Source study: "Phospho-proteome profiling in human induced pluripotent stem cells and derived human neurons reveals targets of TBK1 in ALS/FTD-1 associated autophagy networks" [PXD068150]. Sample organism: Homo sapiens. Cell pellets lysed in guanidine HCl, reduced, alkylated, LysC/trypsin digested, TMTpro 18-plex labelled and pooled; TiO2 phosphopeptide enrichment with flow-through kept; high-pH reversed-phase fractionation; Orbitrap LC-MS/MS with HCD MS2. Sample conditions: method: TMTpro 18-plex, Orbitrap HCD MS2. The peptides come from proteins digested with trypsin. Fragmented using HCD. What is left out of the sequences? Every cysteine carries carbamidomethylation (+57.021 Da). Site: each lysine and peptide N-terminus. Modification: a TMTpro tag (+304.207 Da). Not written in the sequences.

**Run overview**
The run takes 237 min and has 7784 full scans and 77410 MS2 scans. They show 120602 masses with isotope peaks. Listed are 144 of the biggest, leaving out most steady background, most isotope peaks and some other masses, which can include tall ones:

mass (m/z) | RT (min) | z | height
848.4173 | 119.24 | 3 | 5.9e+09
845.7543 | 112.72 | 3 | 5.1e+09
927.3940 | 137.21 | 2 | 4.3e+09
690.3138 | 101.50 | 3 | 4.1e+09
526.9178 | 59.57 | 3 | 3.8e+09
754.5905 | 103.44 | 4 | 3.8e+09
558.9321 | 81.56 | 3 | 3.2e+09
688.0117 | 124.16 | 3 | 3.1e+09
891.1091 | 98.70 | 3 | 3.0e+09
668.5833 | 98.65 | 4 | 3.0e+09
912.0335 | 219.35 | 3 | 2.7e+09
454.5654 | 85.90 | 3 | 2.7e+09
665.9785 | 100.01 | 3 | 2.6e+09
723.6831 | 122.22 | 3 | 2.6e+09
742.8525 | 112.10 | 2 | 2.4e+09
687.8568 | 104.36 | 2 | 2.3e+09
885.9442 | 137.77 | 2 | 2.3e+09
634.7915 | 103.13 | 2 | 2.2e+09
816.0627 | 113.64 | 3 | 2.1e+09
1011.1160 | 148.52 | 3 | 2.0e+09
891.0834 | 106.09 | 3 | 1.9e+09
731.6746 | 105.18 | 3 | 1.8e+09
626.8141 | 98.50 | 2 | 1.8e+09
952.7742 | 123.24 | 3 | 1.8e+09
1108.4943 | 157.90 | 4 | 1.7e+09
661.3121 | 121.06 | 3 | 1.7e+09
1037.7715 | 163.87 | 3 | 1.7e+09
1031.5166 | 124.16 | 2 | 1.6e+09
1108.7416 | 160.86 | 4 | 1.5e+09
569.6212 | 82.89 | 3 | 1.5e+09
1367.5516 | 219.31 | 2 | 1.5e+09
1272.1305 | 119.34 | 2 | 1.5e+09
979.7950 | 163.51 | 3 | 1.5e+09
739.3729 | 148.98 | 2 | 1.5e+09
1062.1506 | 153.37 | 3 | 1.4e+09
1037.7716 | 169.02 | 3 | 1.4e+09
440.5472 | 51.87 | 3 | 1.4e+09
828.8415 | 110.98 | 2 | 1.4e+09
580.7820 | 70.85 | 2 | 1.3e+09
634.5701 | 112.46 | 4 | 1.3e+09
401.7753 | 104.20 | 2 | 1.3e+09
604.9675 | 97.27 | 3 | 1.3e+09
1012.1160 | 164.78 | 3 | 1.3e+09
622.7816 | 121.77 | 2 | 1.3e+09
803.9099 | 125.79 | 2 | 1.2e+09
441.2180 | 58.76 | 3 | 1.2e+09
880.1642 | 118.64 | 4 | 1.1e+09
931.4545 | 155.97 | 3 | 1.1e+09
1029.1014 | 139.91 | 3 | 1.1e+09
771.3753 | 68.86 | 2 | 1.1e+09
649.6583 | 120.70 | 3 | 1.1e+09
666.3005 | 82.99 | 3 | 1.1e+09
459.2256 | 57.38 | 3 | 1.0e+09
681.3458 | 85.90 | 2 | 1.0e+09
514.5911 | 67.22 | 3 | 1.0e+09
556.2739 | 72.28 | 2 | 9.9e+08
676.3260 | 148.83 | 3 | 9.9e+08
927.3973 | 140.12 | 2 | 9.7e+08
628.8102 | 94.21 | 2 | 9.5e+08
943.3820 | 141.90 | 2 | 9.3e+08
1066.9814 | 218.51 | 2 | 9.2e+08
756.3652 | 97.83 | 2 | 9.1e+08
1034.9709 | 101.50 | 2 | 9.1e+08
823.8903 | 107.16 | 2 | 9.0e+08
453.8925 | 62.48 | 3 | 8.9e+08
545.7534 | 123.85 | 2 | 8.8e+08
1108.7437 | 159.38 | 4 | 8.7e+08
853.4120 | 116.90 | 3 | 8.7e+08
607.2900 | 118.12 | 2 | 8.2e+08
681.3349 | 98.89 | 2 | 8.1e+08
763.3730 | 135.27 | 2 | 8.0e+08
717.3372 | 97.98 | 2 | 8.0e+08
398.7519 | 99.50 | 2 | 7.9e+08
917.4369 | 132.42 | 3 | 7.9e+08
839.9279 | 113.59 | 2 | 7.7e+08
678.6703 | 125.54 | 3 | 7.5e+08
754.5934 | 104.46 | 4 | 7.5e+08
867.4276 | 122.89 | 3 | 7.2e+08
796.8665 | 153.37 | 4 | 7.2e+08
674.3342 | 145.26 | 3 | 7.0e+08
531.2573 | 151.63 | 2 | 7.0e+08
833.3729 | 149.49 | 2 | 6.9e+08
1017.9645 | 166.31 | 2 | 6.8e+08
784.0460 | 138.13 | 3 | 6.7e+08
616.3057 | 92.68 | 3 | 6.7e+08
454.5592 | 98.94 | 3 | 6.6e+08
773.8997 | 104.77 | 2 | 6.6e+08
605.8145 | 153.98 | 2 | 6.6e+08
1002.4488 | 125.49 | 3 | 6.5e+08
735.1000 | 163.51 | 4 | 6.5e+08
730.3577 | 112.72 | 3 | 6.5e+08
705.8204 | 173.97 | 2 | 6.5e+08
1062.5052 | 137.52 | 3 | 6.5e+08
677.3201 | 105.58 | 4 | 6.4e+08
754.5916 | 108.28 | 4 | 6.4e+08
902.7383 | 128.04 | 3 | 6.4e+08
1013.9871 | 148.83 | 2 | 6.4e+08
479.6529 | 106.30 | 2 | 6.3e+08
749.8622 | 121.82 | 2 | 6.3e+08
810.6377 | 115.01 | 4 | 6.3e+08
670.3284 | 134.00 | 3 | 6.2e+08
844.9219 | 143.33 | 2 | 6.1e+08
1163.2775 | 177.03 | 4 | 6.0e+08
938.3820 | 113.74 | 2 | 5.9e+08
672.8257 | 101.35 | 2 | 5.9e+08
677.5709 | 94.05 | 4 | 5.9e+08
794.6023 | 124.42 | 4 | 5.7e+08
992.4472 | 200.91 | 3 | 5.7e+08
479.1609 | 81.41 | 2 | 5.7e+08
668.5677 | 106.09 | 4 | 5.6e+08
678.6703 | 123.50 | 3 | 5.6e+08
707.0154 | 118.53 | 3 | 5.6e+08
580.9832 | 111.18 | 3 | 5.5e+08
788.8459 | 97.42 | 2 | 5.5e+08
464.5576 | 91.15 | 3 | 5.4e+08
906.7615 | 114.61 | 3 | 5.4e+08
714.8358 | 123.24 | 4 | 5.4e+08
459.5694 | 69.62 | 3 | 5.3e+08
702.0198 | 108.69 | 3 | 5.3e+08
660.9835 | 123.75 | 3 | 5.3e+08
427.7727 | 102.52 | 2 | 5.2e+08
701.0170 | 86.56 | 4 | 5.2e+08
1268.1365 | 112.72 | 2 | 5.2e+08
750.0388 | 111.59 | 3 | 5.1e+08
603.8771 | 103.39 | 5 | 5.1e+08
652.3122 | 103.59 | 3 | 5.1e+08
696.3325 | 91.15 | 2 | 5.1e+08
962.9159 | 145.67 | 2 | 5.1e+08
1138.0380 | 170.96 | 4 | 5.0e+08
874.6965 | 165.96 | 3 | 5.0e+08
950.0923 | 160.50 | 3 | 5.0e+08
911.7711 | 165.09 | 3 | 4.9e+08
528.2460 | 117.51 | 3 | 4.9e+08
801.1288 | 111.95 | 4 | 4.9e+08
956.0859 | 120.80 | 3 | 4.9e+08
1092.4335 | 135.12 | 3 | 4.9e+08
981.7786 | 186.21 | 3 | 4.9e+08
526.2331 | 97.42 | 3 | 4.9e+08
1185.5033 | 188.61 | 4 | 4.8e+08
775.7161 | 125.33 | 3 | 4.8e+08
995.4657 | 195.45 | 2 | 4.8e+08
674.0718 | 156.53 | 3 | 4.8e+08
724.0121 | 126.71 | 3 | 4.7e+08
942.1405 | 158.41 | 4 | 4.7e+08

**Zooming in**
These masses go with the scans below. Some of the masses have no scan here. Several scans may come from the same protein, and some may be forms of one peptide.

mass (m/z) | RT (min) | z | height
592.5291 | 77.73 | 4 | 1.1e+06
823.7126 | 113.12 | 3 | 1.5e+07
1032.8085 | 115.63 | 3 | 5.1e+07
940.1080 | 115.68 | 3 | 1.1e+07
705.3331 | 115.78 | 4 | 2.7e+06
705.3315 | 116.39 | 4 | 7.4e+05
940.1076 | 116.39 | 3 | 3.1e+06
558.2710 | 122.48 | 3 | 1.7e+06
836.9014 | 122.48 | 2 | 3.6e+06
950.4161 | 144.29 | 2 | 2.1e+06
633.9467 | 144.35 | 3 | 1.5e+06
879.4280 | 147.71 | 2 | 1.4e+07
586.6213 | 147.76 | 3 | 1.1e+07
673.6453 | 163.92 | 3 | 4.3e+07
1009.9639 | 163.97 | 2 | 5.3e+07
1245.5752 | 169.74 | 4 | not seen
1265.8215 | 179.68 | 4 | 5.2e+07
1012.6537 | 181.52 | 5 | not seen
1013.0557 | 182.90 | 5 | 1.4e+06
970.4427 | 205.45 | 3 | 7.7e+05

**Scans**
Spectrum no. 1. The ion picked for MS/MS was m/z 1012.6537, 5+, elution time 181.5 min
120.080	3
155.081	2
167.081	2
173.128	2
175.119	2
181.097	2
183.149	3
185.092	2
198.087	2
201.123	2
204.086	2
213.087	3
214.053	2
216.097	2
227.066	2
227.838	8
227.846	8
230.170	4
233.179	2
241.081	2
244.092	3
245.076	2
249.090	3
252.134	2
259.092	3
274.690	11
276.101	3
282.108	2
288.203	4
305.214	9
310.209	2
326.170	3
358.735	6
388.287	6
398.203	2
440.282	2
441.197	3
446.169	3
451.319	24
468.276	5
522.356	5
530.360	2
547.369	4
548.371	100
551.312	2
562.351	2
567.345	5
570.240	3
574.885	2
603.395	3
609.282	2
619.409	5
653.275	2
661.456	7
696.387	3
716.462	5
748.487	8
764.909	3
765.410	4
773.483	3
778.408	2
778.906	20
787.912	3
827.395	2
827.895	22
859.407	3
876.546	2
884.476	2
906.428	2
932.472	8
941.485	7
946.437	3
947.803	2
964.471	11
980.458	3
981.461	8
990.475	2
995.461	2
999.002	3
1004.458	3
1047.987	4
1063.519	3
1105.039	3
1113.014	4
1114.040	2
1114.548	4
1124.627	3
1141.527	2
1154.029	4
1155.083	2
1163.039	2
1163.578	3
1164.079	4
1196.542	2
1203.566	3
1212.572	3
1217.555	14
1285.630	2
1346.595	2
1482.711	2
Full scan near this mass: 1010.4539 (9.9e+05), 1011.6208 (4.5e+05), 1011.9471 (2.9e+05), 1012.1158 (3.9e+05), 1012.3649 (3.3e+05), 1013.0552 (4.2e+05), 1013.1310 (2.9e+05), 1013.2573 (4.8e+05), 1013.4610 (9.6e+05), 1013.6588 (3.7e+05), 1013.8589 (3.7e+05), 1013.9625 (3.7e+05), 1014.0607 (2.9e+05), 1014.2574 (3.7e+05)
First choice: YVES[+79.9663]DDEKPLDDETVNEDAS[+79.9663]NENSENDITM[+15.9949]QSLPK 45%; or YVES[+79.9663]DDEKPLDDETVNEDASNENS[+79.9663]ENDITM[+15.9949]QSLPK 45%
Peak labels for the leading candidate: 548.37 = y2 | 451.32 = y1 | 827.90 = b8²⁺ | 778.91 = b8-H3PO4²⁺ | 274.69 = y2²⁺ | 305.21 = cleaved tag | 748.49 = y4 | 661.46 = y3 | 941.49 = b11-H3PO4²⁺ | 468.28 = b1 | 567.35 = b2 | 765.41 = b4-H3PO4 | 1164.08 = b15-H3PO4²⁺+i | 1154.03 = b14-H2O²⁺ | 1114.55 = b14-H3PO4²⁺+i | 1047.99 = b12²⁺ | 249.09 = internal TM[+15.9949] | 244.09 = internal NE | 999.00 = b12-H3PO4²⁺ | 441.20 = internal PLDD | 1203.57 = b15-H2O²⁺ | 326.17 = internal PLD | 570.24 = internal PLDDE | 276.10 = internal M[+15.9949]Q | 1212.57 = b15²⁺ | 1063.52 = b13-H3PO4²⁺ | 1124.63 = y7 | 696.39 = b3 | 1163.58 = b15-H3PO4²⁺ | 216.10 = internal QS | 245.08 = internal DE | 995.46 = b6-H3PO4 | 198.09 = internal QS-H2O | 530.36 = y2-H2O | 440.28 = a1 | 876.55 = y5 | 990.48 = b11²⁺ | 201.12 = internal TV | 227.07 = internal DE-H2O | 1163.04 = b14²⁺ | 1114.04 = b14-H3PO4²⁺ | 562.35 = internal EK | 173.13 = internal TV-CO

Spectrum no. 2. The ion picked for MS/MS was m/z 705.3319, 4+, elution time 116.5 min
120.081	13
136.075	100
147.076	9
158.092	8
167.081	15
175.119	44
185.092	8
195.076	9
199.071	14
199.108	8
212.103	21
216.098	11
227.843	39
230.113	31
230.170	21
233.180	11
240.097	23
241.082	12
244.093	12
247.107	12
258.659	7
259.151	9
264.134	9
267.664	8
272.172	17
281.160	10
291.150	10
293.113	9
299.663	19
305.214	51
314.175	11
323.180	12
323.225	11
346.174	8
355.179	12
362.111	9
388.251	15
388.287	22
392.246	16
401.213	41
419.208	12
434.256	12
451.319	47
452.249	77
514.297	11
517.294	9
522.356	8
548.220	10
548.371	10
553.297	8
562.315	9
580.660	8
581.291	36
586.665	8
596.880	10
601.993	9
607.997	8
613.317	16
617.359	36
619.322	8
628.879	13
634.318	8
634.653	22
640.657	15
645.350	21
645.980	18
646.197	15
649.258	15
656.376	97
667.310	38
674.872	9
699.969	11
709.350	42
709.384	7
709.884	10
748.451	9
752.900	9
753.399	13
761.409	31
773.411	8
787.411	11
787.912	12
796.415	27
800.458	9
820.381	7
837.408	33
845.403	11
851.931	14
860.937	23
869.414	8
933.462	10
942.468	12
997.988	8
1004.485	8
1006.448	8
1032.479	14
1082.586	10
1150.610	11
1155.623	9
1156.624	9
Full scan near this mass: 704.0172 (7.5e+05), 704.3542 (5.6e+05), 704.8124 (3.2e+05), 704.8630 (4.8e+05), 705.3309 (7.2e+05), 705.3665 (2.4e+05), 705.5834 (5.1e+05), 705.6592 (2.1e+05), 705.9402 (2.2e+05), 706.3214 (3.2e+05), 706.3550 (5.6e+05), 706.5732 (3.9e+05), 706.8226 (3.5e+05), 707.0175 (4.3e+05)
First choice: M[+15.9949]EQQYESSS[+79.9663]DGTEKLPER 80%; or M[+15.9949]EQQYESS[+79.9663]SDGTEKLPER 15%
Peak labels for the leading candidate: 136.08 = Imm-Y | 452.25 = b1 | 305.21 = cleaved tag | 175.12 = y1 | 709.35 = b3 | 401.21 = y3 | 617.36 = y8²⁺ | 581.29 = b2 | 837.41 = b4 | 796.42 = y12-H3PO4²⁺ | 860.94 = y13-H3PO4²⁺ | 645.35 = b3-CH4SO | 753.40 = y11-H3PO4²⁺+i | 942.47 = y14-H3PO4²⁺ | 514.30 = y4 | 845.40 = y12²⁺ | 709.88 = y10-H3PO4²⁺+i | 752.90 = y11-H3PO4²⁺ | 517.29 = b2-CH4SO | 674.87 = y9²⁺ | 773.41 = b4-CH4SO | 158.09 = y1-NH3 | 553.30 = a2 | 820.38 = b4-NH3 | 709.38 = y10-H3PO4²⁺

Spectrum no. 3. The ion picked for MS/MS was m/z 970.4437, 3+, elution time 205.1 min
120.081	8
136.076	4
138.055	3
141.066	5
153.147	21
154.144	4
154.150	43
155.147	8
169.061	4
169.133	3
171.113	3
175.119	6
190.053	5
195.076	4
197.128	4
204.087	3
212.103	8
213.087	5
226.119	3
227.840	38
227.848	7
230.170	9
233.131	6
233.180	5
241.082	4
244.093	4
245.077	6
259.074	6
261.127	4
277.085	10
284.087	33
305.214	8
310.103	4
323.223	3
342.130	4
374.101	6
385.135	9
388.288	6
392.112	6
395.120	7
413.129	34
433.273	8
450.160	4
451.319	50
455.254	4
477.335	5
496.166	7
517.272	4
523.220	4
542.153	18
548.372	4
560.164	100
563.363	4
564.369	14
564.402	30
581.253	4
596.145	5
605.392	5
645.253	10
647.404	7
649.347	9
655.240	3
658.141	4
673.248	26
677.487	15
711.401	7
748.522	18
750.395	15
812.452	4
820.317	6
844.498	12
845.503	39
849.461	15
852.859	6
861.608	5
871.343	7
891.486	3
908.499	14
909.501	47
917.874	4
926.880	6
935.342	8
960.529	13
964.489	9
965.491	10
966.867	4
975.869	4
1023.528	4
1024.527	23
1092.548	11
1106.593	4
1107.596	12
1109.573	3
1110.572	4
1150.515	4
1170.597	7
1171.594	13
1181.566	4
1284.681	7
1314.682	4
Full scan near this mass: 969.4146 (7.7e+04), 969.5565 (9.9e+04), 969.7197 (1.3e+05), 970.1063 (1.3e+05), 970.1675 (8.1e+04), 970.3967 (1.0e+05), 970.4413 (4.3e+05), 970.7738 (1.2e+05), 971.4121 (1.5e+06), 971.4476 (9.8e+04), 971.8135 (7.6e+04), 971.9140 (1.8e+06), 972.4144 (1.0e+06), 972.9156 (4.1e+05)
First choice: QSETVDQNS[+79.9663]DS[+79.9663]DEM[+15.9949]LAILK as its M+2 isotope 50%; or QSETVDQN[+0.9840]S[+79.9663]DS[+79.9663]DEM[+15.9949]LAILK as its M+1 isotope 45%
Peak labels for the leading candidate: 451.32 = y1 | 564.40 = y2 | 748.52 = y4 | 677.49 = y3 | 849.46 = b5 | 750.40 = b4 | 1092.55 = b7 | 965.49 = b6+i | 649.35 = b3 | 964.49 = b6 | 305.21 = cleaved tag | 433.27 = b1 | 861.61 = y5

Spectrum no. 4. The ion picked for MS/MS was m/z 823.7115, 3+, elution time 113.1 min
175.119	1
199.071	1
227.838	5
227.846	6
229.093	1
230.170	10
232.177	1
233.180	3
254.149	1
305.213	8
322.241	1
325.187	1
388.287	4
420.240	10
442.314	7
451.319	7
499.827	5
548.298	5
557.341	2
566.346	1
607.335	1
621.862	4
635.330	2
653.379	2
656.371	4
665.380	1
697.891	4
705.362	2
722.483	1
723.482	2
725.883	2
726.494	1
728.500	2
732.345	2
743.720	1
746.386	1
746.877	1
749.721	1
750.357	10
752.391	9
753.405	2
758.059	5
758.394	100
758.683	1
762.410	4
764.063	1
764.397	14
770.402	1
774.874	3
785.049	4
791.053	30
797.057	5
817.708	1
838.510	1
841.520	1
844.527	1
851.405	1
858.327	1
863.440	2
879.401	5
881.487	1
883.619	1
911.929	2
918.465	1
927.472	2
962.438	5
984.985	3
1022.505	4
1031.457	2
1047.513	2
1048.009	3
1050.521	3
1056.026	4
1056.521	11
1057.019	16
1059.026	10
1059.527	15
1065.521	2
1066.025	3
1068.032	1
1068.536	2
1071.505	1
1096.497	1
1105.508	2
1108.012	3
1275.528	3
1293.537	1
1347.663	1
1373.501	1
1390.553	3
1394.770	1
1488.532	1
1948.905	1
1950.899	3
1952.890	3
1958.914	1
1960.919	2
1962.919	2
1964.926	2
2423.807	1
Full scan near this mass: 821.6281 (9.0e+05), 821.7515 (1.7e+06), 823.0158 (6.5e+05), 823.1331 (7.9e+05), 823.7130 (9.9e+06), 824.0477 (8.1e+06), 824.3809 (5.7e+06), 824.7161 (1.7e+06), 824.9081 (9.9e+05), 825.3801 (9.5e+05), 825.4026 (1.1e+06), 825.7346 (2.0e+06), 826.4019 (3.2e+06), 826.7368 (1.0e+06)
First choice: DQSDET[+79.9663]S[+79.9663]EDDKK 99%
Peak labels: 791.05 = prec-H3PO4³⁺ | 420.24 = b1 | 750.36 = b4 | 305.21 = cleaved tag | 451.32 = y1 | 442.31 = y2²⁺ | 962.44 = b6-H3PO4 | 499.83 = y3²⁺ | 548.30 = b2 | 879.40 = b5 | 656.37 = y6-H3PO4²⁺ | 621.86 = y5²⁺ | 557.34 = y4²⁺ | 635.33 = b3 | 732.35 = b4-H2O | 705.36 = y6²⁺ | 746.88 = y7-H3PO4²⁺ | 883.62 = y2 | 851.41 = a5 | 1488.53 = b10-H3PO4 | 1373.50 = b9-H3PO4 | 607.34 = a3 | 817.71 = prec-H2O³⁺

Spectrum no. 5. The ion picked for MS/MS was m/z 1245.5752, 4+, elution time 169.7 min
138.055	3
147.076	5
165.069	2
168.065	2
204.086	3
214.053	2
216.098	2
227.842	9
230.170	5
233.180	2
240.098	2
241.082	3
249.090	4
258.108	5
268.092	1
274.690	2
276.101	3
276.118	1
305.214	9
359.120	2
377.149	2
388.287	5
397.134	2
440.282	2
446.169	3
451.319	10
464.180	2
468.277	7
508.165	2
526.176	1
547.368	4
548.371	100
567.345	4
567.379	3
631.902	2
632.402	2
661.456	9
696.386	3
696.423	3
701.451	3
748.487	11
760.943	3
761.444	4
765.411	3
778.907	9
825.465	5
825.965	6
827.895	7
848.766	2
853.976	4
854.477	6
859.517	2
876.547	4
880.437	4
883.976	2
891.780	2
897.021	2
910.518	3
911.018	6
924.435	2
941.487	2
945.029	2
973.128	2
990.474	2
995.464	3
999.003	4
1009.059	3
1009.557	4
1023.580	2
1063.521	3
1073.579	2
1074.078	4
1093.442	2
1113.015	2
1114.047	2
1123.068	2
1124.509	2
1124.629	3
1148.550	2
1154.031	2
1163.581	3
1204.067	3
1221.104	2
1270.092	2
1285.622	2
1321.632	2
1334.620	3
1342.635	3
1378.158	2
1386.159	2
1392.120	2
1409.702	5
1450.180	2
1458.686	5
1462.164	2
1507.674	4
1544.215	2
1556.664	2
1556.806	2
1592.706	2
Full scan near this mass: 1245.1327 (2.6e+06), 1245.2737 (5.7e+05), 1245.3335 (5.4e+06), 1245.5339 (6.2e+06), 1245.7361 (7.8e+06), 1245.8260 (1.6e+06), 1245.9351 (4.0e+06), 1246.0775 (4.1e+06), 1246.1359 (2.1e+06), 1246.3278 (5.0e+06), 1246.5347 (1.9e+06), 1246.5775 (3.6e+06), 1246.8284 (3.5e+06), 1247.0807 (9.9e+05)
First choice: YVES[+79.9663]DDEKPLDDETVNEDASNENSENDITM[+15.9949]QSLPK 99%
Peak labels: 548.37 = y2 | 748.49 = y4 | 451.32 = y1 | 661.46 = y3 | 778.91 = b8-H3PO4²⁺ | 305.21 = cleaved tag | 468.28 = b1 | 827.90 = b8²⁺ | 567.35 = b2 | 249.09 = internal TM[+15.9949] | 999.00 = b12-H3PO4²⁺ | 876.55 = y5 | 880.44 = b5-H3PO4 | 1124.63 = y7 | 995.46 = b6-H3PO4 | 1063.52 = b13-H3PO4²⁺ | 1342.64 = b18-H3PO4²⁺ | 696.39 = b3 | 276.10 = internal M[+15.9949]Q | 765.41 = b4-H3PO4 | 1163.58 = b15-H3PO4²⁺ | 1023.58 = y6 | 859.52 = y5-NH3 | 1556.81 = b8-H3PO4 | 377.15 = internal TM[+15.9949]Q | 1114.05 = b14-H3PO4²⁺ | 274.69 = y2²⁺ | 990.47 = b11²⁺ | 216.10 = internal QS | 440.28 = a1 | 941.49 = b11-H3PO4²⁺ | 1124.51 = b7-H3PO4 | 1378.16 = b19-H3PO4²⁺ | 1093.44 = b6 | 1154.03 = b14-H2O²⁺ | 883.98 = b10-H3PO4²⁺ | 359.12 = internal NED | 464.18 = internal TM[+15.9949]QS

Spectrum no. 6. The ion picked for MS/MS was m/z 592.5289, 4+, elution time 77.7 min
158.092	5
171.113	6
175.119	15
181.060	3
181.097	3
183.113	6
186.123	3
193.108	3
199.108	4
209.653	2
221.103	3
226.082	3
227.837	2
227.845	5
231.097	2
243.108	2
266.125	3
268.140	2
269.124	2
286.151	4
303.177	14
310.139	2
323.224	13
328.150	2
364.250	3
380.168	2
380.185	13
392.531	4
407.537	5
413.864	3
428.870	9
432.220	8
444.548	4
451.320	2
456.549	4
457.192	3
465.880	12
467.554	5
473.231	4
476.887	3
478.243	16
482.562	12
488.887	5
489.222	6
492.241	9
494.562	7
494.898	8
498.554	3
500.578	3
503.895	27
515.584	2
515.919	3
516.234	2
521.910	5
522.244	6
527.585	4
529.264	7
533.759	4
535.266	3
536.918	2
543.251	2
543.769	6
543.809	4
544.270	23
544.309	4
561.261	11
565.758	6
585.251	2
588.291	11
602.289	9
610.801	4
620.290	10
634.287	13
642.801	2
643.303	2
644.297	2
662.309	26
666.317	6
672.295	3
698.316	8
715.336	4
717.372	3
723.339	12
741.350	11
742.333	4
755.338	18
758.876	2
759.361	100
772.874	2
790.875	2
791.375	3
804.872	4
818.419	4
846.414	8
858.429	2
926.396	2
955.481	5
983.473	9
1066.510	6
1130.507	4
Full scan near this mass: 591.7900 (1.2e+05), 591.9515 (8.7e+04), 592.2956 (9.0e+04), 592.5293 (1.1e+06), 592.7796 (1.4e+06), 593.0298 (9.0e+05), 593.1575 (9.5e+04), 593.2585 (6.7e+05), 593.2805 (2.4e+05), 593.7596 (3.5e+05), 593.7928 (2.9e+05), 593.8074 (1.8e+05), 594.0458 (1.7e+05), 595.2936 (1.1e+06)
First choice: not identified

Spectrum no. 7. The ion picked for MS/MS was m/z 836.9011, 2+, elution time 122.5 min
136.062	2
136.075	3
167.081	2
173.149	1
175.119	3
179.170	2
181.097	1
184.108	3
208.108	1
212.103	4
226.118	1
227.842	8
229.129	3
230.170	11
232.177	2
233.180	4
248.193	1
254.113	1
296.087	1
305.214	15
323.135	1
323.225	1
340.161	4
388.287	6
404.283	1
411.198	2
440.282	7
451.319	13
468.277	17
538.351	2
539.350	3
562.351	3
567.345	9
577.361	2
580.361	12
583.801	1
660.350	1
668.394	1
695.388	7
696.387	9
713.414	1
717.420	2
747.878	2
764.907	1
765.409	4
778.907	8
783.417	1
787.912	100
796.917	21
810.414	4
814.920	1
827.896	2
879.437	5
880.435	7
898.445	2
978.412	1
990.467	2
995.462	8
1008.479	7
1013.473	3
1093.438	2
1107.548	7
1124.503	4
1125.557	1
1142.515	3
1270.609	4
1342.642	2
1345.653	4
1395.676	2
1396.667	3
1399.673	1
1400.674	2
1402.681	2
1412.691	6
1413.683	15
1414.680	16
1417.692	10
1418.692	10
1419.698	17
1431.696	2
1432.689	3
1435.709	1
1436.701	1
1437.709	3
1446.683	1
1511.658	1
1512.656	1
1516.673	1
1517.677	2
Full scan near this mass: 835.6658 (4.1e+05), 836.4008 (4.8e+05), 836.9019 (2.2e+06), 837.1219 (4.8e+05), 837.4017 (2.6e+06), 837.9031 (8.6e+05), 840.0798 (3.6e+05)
Against scan 5, the neutral mass is about 3306.48 Da lighter. The peaks in common include that scan's b1, b2, b3, b6 and y1.
First choice: YVES[+79.9663]DDEK 99%
Peak labels: 787.91 = prec-H3PO4²⁺ | 468.28 = b1 | 305.21 = cleaved tag | 451.32 = y1 | 580.36 = y2 | 567.35 = b2 | 696.39 = b3 | 995.46 = b6-H3PO4 | 695.39 = y3 | 1008.48 = y6-H3PO4 | 880.44 = b5-H3PO4 | 440.28 = a1 | 1107.55 = y7-H3PO4 | 879.44 = y5-H3PO4 | 765.41 = b4-H3PO4 | 1124.50 = b7-H3PO4 | 810.41 = y4 | 136.08 = Imm-Y | 562.35 = y2-H2O | 539.35 = a2 | 827.90 = prec-H2O²⁺ | 1093.44 = b6 | 668.39 = a3 | 978.41 = b5

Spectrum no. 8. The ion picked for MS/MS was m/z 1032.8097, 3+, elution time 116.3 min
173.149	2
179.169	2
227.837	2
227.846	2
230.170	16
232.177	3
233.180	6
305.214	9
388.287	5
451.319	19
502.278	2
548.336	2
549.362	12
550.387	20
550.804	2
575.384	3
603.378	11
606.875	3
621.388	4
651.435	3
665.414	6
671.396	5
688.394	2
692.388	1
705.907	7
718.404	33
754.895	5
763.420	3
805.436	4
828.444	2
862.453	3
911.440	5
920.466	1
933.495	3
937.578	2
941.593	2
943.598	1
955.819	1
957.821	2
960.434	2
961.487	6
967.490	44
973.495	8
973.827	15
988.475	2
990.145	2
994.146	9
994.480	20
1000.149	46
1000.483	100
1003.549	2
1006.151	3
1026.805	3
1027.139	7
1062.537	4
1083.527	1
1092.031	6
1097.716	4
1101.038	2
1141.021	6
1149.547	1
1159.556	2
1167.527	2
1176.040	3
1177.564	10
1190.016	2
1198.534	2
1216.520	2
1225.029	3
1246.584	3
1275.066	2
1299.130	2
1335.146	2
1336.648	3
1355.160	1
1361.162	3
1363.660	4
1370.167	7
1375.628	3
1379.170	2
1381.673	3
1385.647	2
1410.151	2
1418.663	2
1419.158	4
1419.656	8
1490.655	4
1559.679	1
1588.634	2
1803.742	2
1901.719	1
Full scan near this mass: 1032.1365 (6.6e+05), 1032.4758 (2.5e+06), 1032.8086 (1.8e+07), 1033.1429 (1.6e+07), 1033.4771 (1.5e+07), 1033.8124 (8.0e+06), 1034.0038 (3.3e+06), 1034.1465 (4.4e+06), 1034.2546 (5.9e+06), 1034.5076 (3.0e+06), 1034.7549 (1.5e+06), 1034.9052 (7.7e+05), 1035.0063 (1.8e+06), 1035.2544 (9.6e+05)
First choice: RPTETNPVT[+79.9663]SN[+0.9840]SDEECNETVK 20%; or RPTETNPVT[+79.9663]SNSDEECN[+0.9840]ETVK 15%; or RPTETNPVTSNS[+79.9663]DEECNETVK as its M+1 isotope 5%; or none of these 60%
Peak labels for the leading candidate: 1000.48 = prec-H3PO4³⁺+i | 1000.15 = prec-H3PO4³⁺ | 550.39 = y2 | 451.32 = y1 | 305.21 = cleaved tag | 1027.14 = prec-NH3³⁺ | 1363.66 = b9-NH3 | 1225.03 = b19-H3PO4²⁺ | 1026.81 = prec-H2O³⁺ | 651.44 = y3 | 1003.55 = b6 | 550.80 = b7²⁺ | 502.28 = b6²⁺

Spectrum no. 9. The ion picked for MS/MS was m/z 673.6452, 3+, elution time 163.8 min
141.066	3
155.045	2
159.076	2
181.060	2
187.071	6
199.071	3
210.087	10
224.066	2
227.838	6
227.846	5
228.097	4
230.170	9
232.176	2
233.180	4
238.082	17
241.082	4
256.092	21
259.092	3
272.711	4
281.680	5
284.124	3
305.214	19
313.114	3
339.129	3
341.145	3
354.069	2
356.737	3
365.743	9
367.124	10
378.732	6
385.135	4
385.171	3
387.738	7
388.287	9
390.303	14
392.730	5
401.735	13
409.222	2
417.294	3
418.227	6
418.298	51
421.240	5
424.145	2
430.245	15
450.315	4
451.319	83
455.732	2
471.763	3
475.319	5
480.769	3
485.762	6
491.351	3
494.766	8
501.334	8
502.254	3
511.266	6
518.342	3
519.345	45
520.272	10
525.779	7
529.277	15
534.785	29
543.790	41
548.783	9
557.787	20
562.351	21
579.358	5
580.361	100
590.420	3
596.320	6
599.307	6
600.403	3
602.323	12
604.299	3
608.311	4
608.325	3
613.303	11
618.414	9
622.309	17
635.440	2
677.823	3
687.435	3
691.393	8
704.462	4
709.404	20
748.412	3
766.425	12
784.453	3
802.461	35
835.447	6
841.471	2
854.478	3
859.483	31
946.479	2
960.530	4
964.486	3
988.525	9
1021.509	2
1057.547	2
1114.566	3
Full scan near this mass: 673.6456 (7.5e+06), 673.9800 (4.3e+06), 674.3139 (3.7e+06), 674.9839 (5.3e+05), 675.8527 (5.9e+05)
First choice: LTVS[+79.9663]DGES[+79.9663]GEEK 99%
Peak labels: 580.36 = y2 | 451.32 = y1 | 418.30 = b1 | 519.35 = b2 | 802.46 = b5-H3PO4 | 859.48 = b6-H3PO4 | 562.35 = y2-H2O | 709.40 = y3 | 305.21 = cleaved tag | 390.30 = a1 | 766.43 = y4 | 988.53 = b7-H3PO4 | 618.41 = b3 | 501.33 = b2-H2O | 691.39 = y3-H2O | 418.23 = y5-H3PO4²⁺ | 187.07 = internal GE | 835.45 = y5-H3PO4 | 281.68 = y2-H2O²⁺ | 241.08 = internal EE-H2O | 600.40 = b3-H2O | 590.42 = a3 | 491.35 = a2 | 687.44 = b4-H3PO4 | 964.49 = y6-H3PO4 | 748.41 = y4-H2O | 259.09 = internal EE | 354.07 = internal GES[+79.9663] | 159.08 = internal GE-CO | 1021.51 = y7-H3PO4

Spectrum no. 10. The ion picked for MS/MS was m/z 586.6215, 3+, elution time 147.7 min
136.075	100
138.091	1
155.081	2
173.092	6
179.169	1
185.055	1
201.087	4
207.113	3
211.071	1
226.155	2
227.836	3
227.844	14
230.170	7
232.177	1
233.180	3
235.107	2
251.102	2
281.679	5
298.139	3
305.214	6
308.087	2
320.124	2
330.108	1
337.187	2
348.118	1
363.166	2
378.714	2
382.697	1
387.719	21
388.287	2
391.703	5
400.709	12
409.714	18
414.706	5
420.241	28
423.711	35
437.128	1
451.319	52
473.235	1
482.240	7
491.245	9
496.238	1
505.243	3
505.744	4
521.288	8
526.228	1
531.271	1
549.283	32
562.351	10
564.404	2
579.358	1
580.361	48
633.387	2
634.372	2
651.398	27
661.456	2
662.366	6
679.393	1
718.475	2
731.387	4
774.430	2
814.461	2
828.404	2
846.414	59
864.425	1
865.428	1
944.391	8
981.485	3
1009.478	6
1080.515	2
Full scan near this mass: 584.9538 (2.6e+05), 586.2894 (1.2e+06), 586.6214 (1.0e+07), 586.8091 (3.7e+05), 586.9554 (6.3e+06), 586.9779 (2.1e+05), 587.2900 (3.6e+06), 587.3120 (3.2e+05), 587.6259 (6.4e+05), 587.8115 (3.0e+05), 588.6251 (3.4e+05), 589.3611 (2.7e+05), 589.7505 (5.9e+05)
First choice: DELS[+79.9663]DYAEK 99%
Peak labels: 136.08 = Imm-Y | 846.41 = b5-H3PO4 | 451.32 = y1 | 580.36 = y2 | 549.28 = b2 | 420.24 = b1 | 651.40 = y3 | 562.35 = y2-H2O | 521.29 = a2 | 944.39 = b5 | 173.09 = internal AE-CO | 305.21 = cleaved tag | 1009.48 = b6-H3PO4 | 662.37 = b3 | 281.68 = y2-H2O²⁺ | 731.39 = b4-H3PO4 | 201.09 = internal AE | 207.11 = internal YA-CO | 814.46 = y4 | 634.37 = a3 | 633.39 = y3-H2O | 235.11 = internal YA | 1080.52 = b7-H3PO4 | 531.27 = b2-H2O

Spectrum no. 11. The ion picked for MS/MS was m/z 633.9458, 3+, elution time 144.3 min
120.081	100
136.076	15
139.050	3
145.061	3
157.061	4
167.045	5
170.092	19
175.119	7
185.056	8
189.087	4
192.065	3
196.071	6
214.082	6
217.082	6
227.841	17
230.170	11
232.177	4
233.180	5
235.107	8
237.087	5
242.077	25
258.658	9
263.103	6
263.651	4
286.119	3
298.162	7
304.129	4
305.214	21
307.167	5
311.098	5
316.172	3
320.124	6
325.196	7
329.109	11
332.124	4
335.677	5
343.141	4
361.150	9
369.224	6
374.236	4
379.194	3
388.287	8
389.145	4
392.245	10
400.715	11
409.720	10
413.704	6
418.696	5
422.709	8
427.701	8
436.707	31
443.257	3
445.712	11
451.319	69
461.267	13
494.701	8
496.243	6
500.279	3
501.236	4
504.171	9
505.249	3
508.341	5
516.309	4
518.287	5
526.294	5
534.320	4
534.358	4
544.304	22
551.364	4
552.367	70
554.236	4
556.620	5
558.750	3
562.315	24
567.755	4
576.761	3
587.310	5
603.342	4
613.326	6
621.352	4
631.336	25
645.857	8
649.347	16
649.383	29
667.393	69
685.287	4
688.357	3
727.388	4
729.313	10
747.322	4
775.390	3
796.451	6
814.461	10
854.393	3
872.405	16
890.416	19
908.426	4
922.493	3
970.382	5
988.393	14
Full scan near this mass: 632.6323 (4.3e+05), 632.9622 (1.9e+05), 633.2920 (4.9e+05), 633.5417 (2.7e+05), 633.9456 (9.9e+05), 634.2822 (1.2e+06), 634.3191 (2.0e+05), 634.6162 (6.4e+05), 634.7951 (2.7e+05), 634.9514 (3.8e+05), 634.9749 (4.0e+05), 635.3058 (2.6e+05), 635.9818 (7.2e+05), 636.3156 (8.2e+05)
First choice: SS[+79.9663]TSGS[+79.9663]DFDTK 80%; or SST[+79.9663]SGS[+79.9663]DFDTK 10%
Peak labels for the leading candidate: 120.08 = Imm-F | 552.37 = y2 | 667.39 = y3 | 451.32 = y1 | 649.38 = y3-H2O | 562.32 = b3-H3PO4 | 305.21 = cleaved tag | 649.35 = b4-H3PO4 | 988.39 = b7-H3PO4 | 461.27 = b2-H3PO4 | 392.25 = b1 | 814.46 = y4 | 729.31 = b4-H2O | 235.11 = internal DF-CO | 325.20 = y3-H2O²⁺ | 263.10 = internal DF | 796.45 = y4-H2O | 217.08 = internal DT | 534.36 = y2-H2O | 189.09 = internal TS | 747.32 = b4 | 145.06 = internal SG

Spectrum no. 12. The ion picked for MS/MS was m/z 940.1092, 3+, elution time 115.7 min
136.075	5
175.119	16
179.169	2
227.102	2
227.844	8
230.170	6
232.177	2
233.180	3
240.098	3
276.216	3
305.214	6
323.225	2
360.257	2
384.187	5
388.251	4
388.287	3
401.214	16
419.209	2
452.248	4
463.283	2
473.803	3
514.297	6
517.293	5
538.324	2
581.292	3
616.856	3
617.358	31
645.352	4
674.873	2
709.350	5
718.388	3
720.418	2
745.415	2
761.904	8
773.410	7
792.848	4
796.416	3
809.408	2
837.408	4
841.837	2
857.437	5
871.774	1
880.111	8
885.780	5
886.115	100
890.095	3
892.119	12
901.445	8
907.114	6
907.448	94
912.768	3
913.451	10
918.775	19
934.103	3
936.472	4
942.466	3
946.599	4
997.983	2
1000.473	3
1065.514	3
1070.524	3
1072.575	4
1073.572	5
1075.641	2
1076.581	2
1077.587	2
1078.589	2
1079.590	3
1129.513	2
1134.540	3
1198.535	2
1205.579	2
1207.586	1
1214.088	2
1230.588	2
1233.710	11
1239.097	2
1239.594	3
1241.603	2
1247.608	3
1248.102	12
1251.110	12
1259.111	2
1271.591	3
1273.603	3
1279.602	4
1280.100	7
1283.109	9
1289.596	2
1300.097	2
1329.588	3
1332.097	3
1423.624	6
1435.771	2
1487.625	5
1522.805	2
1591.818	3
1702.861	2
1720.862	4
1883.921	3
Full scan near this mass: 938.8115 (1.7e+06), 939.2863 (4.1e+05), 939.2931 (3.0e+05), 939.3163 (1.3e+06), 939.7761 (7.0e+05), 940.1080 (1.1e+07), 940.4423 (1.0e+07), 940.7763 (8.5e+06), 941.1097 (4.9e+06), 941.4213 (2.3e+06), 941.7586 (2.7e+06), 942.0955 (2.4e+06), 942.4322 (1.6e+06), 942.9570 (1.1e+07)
First choice: M[+15.9949]EQQYES[+79.9663]SSDGTEKLPER 98%
Peak labels: 907.45 = prec-H3PO4³⁺ | 617.36 = y8²⁺ | 918.78 = prec-CH4SO³⁺ | 401.21 = y3 | 175.12 = y1 | 1233.71 = y8 | 761.90 = y11²⁺ | 773.41 = b4-CH4SO | 305.21 = cleaved tag | 514.30 = y4 | 136.08 = Imm-Y | 709.35 = b3 | 384.19 = y3-NH3 | 1487.63 = b10-H3PO4 | 517.29 = b2-CH4SO | 645.35 = b3-CH4SO | 837.41 = b4 | 946.60 = y5 | 452.25 = b1 | 936.47 = b5-CH4SO | 1720.86 = y13-H3PO4 | 942.47 = y14-H3PO4²⁺ | 581.29 = b2 | 473.80 = y5²⁺ | 934.10 = prec-H2O³⁺ | 1883.92 = y14-H3PO4 | 1273.60 = b17-H3PO4²⁺ | 796.42 = y12-H3PO4²⁺ | 1591.82 = y12-H3PO4 | 1070.52 = y16-H3PO4²⁺ | 1000.47 = b5 | 718.39 = y10²⁺ | 1065.51 = b6-CH4SO | 809.41 = a4 | 1198.54 = b7-H3PO4 | 538.32 = y6²⁺ | 1129.51 = b6 | 720.42 = internal GTEK | 1522.81 = y11 | 1075.64 = y6 | 674.87 = y9²⁺ | 227.10 = internal PE | 1435.77 = y10

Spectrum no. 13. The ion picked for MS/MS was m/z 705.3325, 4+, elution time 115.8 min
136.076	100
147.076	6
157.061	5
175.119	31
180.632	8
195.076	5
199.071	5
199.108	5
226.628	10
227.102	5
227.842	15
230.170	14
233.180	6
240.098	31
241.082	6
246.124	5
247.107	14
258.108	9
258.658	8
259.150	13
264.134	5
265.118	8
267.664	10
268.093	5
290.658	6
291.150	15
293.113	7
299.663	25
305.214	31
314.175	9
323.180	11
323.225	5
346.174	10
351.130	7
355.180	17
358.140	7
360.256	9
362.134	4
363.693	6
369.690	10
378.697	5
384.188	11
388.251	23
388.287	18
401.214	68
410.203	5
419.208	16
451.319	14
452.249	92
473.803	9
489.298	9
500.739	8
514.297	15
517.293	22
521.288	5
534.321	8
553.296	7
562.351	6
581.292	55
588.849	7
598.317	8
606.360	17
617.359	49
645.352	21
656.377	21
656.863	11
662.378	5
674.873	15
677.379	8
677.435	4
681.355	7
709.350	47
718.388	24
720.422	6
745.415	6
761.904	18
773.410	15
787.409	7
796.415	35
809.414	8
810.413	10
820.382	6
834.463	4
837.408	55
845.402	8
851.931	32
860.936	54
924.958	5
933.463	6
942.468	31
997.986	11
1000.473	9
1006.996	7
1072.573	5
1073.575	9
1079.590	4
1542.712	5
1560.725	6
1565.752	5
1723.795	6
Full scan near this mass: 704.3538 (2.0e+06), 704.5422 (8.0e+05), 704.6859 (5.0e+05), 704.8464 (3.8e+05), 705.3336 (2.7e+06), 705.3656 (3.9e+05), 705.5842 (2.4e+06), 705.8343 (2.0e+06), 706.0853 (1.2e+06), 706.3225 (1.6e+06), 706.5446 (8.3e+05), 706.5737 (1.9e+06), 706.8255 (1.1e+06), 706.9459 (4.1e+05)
Same neutral mass as scan 12, at another charge and at about the same time. The peaks in common include that scan's y1, y3, y4, y5²⁺, y8²⁺, y9²⁺, y10²⁺ and y11²⁺.
First choice: M[+15.9949]EQQYES[+79.9663]SSDGTEKLPER 90%; or M[+15.9949]EQQYESS[+79.9663]SDGTEKLPER 10%
Peak labels for the leading candidate: 136.08 = Imm-Y | 452.25 = b1 | 401.21 = y3 | 581.29 = b2 | 837.41 = b4 | 860.94 = y13-H3PO4²⁺ | 617.36 = y8²⁺ | 709.35 = b3 | 796.42 = y12-H3PO4²⁺ | 305.21 = cleaved tag | 175.12 = y1 | 240.10 = internal EQ-H2O | 942.47 = y14-H3PO4²⁺ | 718.39 = y10²⁺ | 517.29 = b2-CH4SO | 645.35 = b3-CH4SO | 761.90 = y11²⁺ | 514.30 = y4 | 674.87 = y9²⁺ | 773.41 = b4-CH4SO | 384.19 = y3-NH3 | 258.11 = internal EQ | 473.80 = y5²⁺ | 1000.47 = b5 | 845.40 = y12²⁺ | 265.12 = internal YE-CO | 809.41 = a4 | 553.30 = a2 | 293.11 = internal YE | 588.85 = y7²⁺ | 681.36 = a3 | 720.42 = internal GTEK | 562.35 = internal EK | 820.38 = b4-NH3 | 227.10 = internal PE | 199.11 = internal PE-CO

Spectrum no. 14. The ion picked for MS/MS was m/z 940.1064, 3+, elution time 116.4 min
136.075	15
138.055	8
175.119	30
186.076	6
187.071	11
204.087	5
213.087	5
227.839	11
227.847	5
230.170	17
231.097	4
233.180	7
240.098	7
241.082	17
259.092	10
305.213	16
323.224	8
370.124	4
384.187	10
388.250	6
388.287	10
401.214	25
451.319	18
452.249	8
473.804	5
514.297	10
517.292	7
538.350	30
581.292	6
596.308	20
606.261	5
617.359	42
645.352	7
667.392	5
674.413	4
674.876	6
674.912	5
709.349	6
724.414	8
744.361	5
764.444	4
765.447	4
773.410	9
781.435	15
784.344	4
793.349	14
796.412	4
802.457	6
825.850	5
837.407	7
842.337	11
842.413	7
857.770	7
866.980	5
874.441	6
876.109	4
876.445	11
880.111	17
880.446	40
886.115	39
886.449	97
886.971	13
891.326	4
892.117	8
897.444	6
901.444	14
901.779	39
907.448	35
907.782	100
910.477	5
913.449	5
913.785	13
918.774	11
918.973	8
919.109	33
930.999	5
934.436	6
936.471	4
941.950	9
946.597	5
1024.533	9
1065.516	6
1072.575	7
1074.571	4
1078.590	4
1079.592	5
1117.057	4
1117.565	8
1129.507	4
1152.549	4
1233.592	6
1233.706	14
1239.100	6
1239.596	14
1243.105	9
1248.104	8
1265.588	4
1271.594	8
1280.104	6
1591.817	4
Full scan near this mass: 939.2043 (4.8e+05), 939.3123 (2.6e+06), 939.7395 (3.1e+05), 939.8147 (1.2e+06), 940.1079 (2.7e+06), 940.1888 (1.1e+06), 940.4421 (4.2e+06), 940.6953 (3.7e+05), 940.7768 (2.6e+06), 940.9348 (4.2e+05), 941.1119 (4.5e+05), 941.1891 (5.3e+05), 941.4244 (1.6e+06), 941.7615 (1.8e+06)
First choice: M[+15.9949]EQQYES[+79.9663]SSDGTEKLPER 45%; or M[+15.9949]EQQYESS[+79.9663]SDGTEKLPER 30%; or M[+15.9949]EQQYESSS[+79.9663]DGTEKLPER 20%
Peak labels for the leading candidate: 907.78 = prec-H3PO4³⁺+i | 617.36 = y8²⁺ | 907.45 = prec-H3PO4³⁺ | 919.11 = prec-CH4SO³⁺+i | 175.12 = y1 | 401.21 = y3 | 305.21 = cleaved tag | 136.08 = Imm-Y | 1233.71 = y8 | 918.77 = prec-CH4SO³⁺ | 514.30 = y4 | 384.19 = y3-NH3 | 773.41 = b4-CH4SO | 452.25 = b1 | 645.35 = b3-CH4SO | 837.41 = b4 | 517.29 = b2-CH4SO | 581.29 = b2 | 934.44 = prec-NH3³⁺ | 1065.52 = b6-CH4SO | 709.35 = b3 | 674.88 = y9²⁺ | 946.60 = y5 | 473.80 = y5²⁺ | 796.41 = y12-H3PO4²⁺ | 936.47 = b5-CH4SO | 1591.82 = y12-H3PO4 | 1129.51 = b6

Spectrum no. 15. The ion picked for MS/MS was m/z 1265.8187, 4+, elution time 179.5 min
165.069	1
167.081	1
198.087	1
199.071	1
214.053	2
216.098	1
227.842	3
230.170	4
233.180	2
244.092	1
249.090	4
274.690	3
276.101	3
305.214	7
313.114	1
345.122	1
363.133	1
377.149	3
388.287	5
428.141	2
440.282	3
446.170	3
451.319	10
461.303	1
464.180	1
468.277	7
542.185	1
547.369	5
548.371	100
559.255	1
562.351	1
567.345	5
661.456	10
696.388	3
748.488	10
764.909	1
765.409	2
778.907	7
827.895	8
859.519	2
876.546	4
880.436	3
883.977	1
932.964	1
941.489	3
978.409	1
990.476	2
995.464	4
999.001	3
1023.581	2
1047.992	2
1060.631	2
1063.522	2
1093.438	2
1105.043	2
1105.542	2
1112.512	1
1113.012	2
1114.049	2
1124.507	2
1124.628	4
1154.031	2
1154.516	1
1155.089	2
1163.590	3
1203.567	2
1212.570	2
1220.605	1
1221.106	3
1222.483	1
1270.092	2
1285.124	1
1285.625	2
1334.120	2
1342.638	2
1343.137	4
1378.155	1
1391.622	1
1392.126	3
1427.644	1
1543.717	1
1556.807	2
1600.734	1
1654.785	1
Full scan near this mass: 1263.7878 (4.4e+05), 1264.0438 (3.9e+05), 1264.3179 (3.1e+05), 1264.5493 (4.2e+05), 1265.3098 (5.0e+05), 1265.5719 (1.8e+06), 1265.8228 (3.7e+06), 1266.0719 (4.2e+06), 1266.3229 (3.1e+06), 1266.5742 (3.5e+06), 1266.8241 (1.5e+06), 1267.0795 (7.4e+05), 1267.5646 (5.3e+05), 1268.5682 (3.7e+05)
First choice: YVES[+79.9663]DDEKPLDDETVNEDASN[+0.9840]ENS[+79.9663]ENDITM[+15.9949]QSLPK 25%; or YVES[+79.9663]DDEKPLDDETVNEDASNEN[+0.9840]S[+79.9663]ENDITM[+15.9949]QSLPK 20%; or YVES[+79.9663]DDEKPLDDETVNEDASNENS[+79.9663]ENDITM[+15.9949]QSLPK as its M+1 isotope 20%; or YVES[+79.9663]DDEKPLDDETVNEDAS[+79.9663]NENSENDITM[+15.9949]QSLPK as its M+1 isotope 15%; or none of these 20%
Peak labels for the leading candidate: 548.37 = y2 | 748.49 = y4 | 451.32 = y1 | 661.46 = y3 | 827.90 = b8²⁺ | 468.28 = b1 | 778.91 = b8-H3PO4²⁺ | 305.21 = cleaved tag | 567.35 = b2 | 1124.63 = y7 | 995.46 = b6-H3PO4 | 876.55 = y5 | 249.09 = internal TM[+15.9949] | 1343.14 = b18-H3PO4²⁺+i | 696.39 = b3 | 276.10 = internal M[+15.9949]Q | 1163.59 = b15-H3PO4²⁺ | 999.00 = b12-H3PO4²⁺ | 440.28 = a1 | 274.69 = y2²⁺ | 1221.11 = b16-H3PO4²⁺+i | 1392.13 = b18²⁺+i | 880.44 = b5-H3PO4 | 377.15 = internal TM[+15.9949]Q | 941.49 = b11-H3PO4²⁺ | 1124.51 = b7-H3PO4 | 765.41 = b4-H3PO4 | 1093.44 = b6 | 1114.05 = b14-H3PO4²⁺ | 1063.52 = b13-H3PO4²⁺ | 1285.63 = b17-H3PO4²⁺+i | 1556.81 = b8-H3PO4 | 859.52 = y5-NH3 | 1154.03 = b14-H2O²⁺ | 1060.63 = y7-CH4SO | 990.48 = b11²⁺ | 1334.12 = b17²⁺ | 1113.01 = b13²⁺+i | 1023.58 = y6 | 1203.57 = b15-H2O²⁺ | 1212.57 = b15²⁺ | 1047.99 = b12²⁺ | 1342.64 = b18-H3PO4²⁺ | 1378.16 = b19-H3PO4²⁺ | 932.96 = b10²⁺ | 1222.48 = b7 | 1220.61 = b16-H3PO4²⁺ | 345.12 = internal M[+15.9949]QS-H2O | 1654.79 = b8 | 244.09 = internal NE | 883.98 = b10-H3PO4²⁺ | 1543.72 = b22-H3PO4²⁺ | 464.18 = internal TM[+15.9949]QS | 363.13 = internal M[+15.9949]QS | 1285.12 = b17-H3PO4²⁺ | 1154.52 = b14-NH3²⁺ | 1112.51 = b13²⁺ | 562.35 = internal EK | 198.09 = internal QS-H2O | 978.41 = b5 | 1391.62 = b18²⁺ | 216.10 = internal QS | 1600.73 = b23-H3PO4²⁺

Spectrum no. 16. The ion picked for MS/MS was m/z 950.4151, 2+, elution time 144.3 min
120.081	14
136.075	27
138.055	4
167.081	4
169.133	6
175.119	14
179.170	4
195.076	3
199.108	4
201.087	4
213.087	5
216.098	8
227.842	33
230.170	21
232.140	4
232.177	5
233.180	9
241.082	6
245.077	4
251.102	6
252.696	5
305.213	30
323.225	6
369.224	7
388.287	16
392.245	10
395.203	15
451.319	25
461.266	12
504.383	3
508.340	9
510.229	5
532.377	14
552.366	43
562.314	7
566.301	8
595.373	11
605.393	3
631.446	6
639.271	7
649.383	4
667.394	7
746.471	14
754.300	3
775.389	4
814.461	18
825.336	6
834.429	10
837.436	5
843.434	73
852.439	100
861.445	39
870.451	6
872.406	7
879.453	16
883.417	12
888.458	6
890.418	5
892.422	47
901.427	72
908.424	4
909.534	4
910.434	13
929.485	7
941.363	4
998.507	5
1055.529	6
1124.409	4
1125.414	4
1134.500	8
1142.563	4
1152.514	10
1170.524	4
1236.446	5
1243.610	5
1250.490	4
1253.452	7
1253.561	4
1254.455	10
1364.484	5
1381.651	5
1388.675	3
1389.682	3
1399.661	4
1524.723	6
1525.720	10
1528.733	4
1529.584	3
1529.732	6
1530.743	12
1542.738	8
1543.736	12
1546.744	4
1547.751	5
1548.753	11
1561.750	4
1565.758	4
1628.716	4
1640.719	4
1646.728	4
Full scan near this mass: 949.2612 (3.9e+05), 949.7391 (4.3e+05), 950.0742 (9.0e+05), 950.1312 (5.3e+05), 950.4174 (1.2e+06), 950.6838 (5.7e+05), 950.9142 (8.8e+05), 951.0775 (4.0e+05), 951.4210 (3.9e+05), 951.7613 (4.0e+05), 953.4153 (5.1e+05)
First choice: SS[+79.9663]TSGS[+79.9663]DFDTK 85%; or SS[+79.9663]TS[+79.9663]GSDFDTK 10%
Peak labels for the leading candidate: 901.43 = prec-H3PO4²⁺ | 552.37 = y2 | 305.21 = cleaved tag | 451.32 = y1 | 814.46 = y4 | 120.08 = Imm-F | 461.27 = b2-H3PO4 | 392.25 = b1 | 562.31 = b3-H3PO4 | 929.49 = y5 | 667.39 = y3 | 1055.53 = y7-H3PO4 | 998.51 = y6-H3PO4 | 1243.61 = y9-H3PO4 | 1142.56 = y8-H3PO4 | 649.38 = y3-H2O | 1250.49 = b9-H3PO4

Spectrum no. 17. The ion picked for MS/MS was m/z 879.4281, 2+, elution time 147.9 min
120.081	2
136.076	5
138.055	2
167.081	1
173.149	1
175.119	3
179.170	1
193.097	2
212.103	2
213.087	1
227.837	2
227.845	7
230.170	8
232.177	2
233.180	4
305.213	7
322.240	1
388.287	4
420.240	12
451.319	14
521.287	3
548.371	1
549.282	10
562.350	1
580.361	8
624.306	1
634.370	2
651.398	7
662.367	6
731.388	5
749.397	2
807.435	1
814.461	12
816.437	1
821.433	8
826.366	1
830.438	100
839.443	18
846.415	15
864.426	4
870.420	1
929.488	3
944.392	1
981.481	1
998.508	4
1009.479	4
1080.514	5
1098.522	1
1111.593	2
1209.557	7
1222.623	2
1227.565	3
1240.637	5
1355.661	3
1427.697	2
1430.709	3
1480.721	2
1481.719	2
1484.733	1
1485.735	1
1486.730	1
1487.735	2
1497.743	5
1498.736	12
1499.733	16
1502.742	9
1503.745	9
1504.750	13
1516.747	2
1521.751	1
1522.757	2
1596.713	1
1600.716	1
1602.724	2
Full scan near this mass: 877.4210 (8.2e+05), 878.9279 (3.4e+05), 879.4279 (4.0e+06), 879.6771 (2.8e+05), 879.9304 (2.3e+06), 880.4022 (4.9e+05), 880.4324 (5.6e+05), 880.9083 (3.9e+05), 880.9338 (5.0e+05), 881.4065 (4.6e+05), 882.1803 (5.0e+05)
The same neutral mass as scan 10, at another charge and at about the same time. Shared peaks include scan 10's b1, b2, b3, b5, y1, y2, y3 and y4.
First choice: DELS[+79.9663]DYAEK 99%
Peak labels: 830.44 = prec-H3PO4²⁺ | 846.42 = b5-H3PO4 | 451.32 = y1 | 814.46 = y4 | 420.24 = b1 | 549.28 = b2 | 580.36 = y2 | 651.40 = y3 | 305.21 = cleaved tag | 662.37 = b3 | 136.08 = Imm-Y | 1080.51 = b7-H3PO4 | 1240.64 = y8-H3PO4 | 731.39 = b4-H3PO4 | 1009.48 = b6-H3PO4 | 998.51 = y6-H3PO4 | 521.29 = a2 | 929.49 = y5 | 1111.59 = y7-H3PO4 | 634.37 = a3 | 944.39 = b5 | 870.42 = prec-H2O²⁺ | 562.35 = y2-H2O

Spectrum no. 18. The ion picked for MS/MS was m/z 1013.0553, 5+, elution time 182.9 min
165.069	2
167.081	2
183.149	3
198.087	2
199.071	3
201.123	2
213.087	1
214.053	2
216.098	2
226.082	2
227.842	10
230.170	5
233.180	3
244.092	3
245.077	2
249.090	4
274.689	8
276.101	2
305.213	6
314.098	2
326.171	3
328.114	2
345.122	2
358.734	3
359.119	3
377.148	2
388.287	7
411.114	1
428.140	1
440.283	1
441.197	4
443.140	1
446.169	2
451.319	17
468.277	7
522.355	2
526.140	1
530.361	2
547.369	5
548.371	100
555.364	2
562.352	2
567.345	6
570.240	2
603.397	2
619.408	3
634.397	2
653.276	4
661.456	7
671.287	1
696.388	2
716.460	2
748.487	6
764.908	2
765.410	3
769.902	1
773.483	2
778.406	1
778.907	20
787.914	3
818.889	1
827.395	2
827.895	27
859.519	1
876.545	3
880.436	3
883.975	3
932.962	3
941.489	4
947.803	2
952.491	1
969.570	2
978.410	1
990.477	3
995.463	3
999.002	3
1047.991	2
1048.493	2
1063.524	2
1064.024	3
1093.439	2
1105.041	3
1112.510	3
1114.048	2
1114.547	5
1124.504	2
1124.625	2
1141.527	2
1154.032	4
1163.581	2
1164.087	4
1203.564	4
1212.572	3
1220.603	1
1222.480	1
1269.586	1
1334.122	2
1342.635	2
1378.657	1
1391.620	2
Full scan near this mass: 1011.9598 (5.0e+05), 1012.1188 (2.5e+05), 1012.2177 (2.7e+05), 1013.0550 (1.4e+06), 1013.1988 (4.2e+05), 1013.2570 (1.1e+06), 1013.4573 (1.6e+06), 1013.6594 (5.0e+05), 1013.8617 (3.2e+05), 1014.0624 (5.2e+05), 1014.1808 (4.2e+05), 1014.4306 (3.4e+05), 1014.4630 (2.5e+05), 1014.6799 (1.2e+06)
First choice: YVES[+79.9663]DDEKPLDDETVNEDAS[+79.9663]N[+0.9840]ENSENDITM[+15.9949]QSLPK as its M+1 isotope 25%; or YVES[+79.9663]DDEKPLDDETVNEDAS[+79.9663]NEN[+0.9840]SENDITM[+15.9949]QSLPK as its M+1 isotope 25%; or YVES[+79.9663]DDEKPLDDETVNEDAS[+79.9663]NENSEN[+0.9840]DITM[+15.9949]QSLPK as its M+1 isotope 25%; or YVES[+79.9663]DDEKPLDDETVNEDASNENS[+79.9663]ENDITM[+15.9949]QSLPK as its M+2 isotope 10%; or none of these 15%
Peak labels for the leading candidate: 548.37 = y2 | 827.90 = b8²⁺ | 778.91 = b8-H3PO4²⁺ | 451.32 = y1 | 274.69 = y2²⁺ | 468.28 = b1 | 661.46 = y3 | 748.49 = y4 | 305.21 = cleaved tag | 567.35 = b2 | 1114.55 = b14-H3PO4²⁺+i | 249.09 = internal TM[+15.9949] | 1203.56 = b15-H2O²⁺ | 1154.03 = b14-H2O²⁺ | 441.20 = internal PLDD | 941.49 = b11-H3PO4²⁺ | 1164.09 = b15-H3PO4²⁺+i | 876.55 = y5 | 1064.02 = b13-H3PO4²⁺+i | 995.46 = b6-H3PO4 | 765.41 = b4-H3PO4 | 999.00 = b12-H3PO4²⁺ | 244.09 = internal NE | 990.48 = b11²⁺ | 1112.51 = b13²⁺ | 359.12 = internal NED | 1212.57 = b15²⁺ | 932.96 = b10²⁺ | 883.98 = b10-H3PO4²⁺ | 880.44 = b5-H3PO4 | 326.17 = internal PLD | 696.39 = b3 | 1048.49 = b12²⁺+i | 570.24 = internal PLDDE | 276.10 = internal M[+15.9949]Q | 1063.52 = b13-H3PO4²⁺ | 1093.44 = b6 | 1124.50 = b7-H3PO4 | 1114.05 = b14-H3PO4²⁺ | 1124.63 = y7 | 1163.58 = b15-H3PO4²⁺ | 226.08 = internal NE-H2O | 562.35 = internal EK | 245.08 = internal DE | 216.10 = internal QS | 198.09 = internal QS-H2O | 377.15 = internal TM[+15.9949]Q | 201.12 = internal TV | 1342.64 = b18-H3PO4²⁺ | 1047.99 = b12²⁺ | 530.36 = y2-H2O | 1334.12 = b17²⁺ | 1391.62 = b18²⁺ | 1269.59 = b16²⁺ | 671.29 = internal PLDDET | 1220.60 = b16-H3PO4²⁺ | 440.28 = a1 | 978.41 = b5 | 1222.48 = b7 | 818.89 = b8-H2O²⁺ | 859.52 = y5-NH3

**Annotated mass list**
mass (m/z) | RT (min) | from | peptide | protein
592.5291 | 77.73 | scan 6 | no label | -
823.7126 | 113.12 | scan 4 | DQSDET[+79.9663]S[+79.9663]EDDKK | ATRX
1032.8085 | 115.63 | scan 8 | RPTETNPVT[+79.9663]SN[+0.9840]SDEECNETVK (only a guess) | ATRX, if the peptide is right
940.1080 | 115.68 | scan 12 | M[+15.9949]EQQYES[+79.9663]SSDGTEKLPER | ATRX
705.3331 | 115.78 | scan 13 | M[+15.9949]EQQYES[+79.9663]SSDGTEKLPER (site uncertain) | ATRX
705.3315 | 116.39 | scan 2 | M[+15.9949]EQQYESSS[+79.9663]DGTEKLPER (site uncertain) | ATRX
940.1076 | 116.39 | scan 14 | M[+15.9949]EQQYES[+79.9663]SSDGTEKLPER (site uncertain) | ATRX
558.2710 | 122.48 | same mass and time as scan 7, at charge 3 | YVES[+79.9663]DDEK | ATRX
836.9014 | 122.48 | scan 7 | YVES[+79.9663]DDEK | ATRX
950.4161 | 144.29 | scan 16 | SS[+79.9663]TSGS[+79.9663]DFDTK (site uncertain) | ATRX
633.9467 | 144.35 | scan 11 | SS[+79.9663]TSGS[+79.9663]DFDTK (site uncertain) | ATRX
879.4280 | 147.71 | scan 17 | DELS[+79.9663]DYAEK | ATRX
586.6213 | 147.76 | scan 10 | DELS[+79.9663]DYAEK | ATRX
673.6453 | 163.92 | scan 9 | LTVS[+79.9663]DGES[+79.9663]GEEK | ATRX
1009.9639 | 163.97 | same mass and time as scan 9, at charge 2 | LTVS[+79.9663]DGES[+79.9663]GEEK | ATRX
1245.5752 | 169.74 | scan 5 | YVES[+79.9663]DDEKPLDDETVNEDASNENSENDITM[+15.9949]QSLPK | ATRX
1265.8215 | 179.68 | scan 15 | YVES[+79.9663]DDEKPLDDETVNEDASN[+0.9840]ENS[+79.9663]ENDITM[+15.9949]QSLPK (only a guess) | ATRX, if the peptide is right
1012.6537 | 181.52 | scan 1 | YVES[+79.9663]DDEKPLDDETVNEDAS[+79.9663]NENSENDITM[+15.9949]QSLPK (site uncertain) | ATRX
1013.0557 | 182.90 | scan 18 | YVES[+79.9663]DDEKPLDDETVNEDAS[+79.9663]N[+0.9840]ENSENDITM[+15.9949]QSLPK as its M+1 isotope (only a guess) | ATRX, if the peptide is right
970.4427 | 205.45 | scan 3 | QSETVDQNS[+79.9663]DS[+79.9663]DEM[+15.9949]LAILK as its M+2 isotope (uncertain) | ATRX

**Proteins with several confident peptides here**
- Scans 1, 2, 3, 4, 5, 7, 9, 10, 11, 12, 13, 14, 16 and 17: 8 peptides of Transcriptional regulator ATRX (ATRX, P46100). These scans cover residues 89-123, 721-739, 783-793, 972-983, 1005-1022, 1058-1066 and 1345-1356 of its 2492 residues. Scans 8, 15 and 18 may belong here too.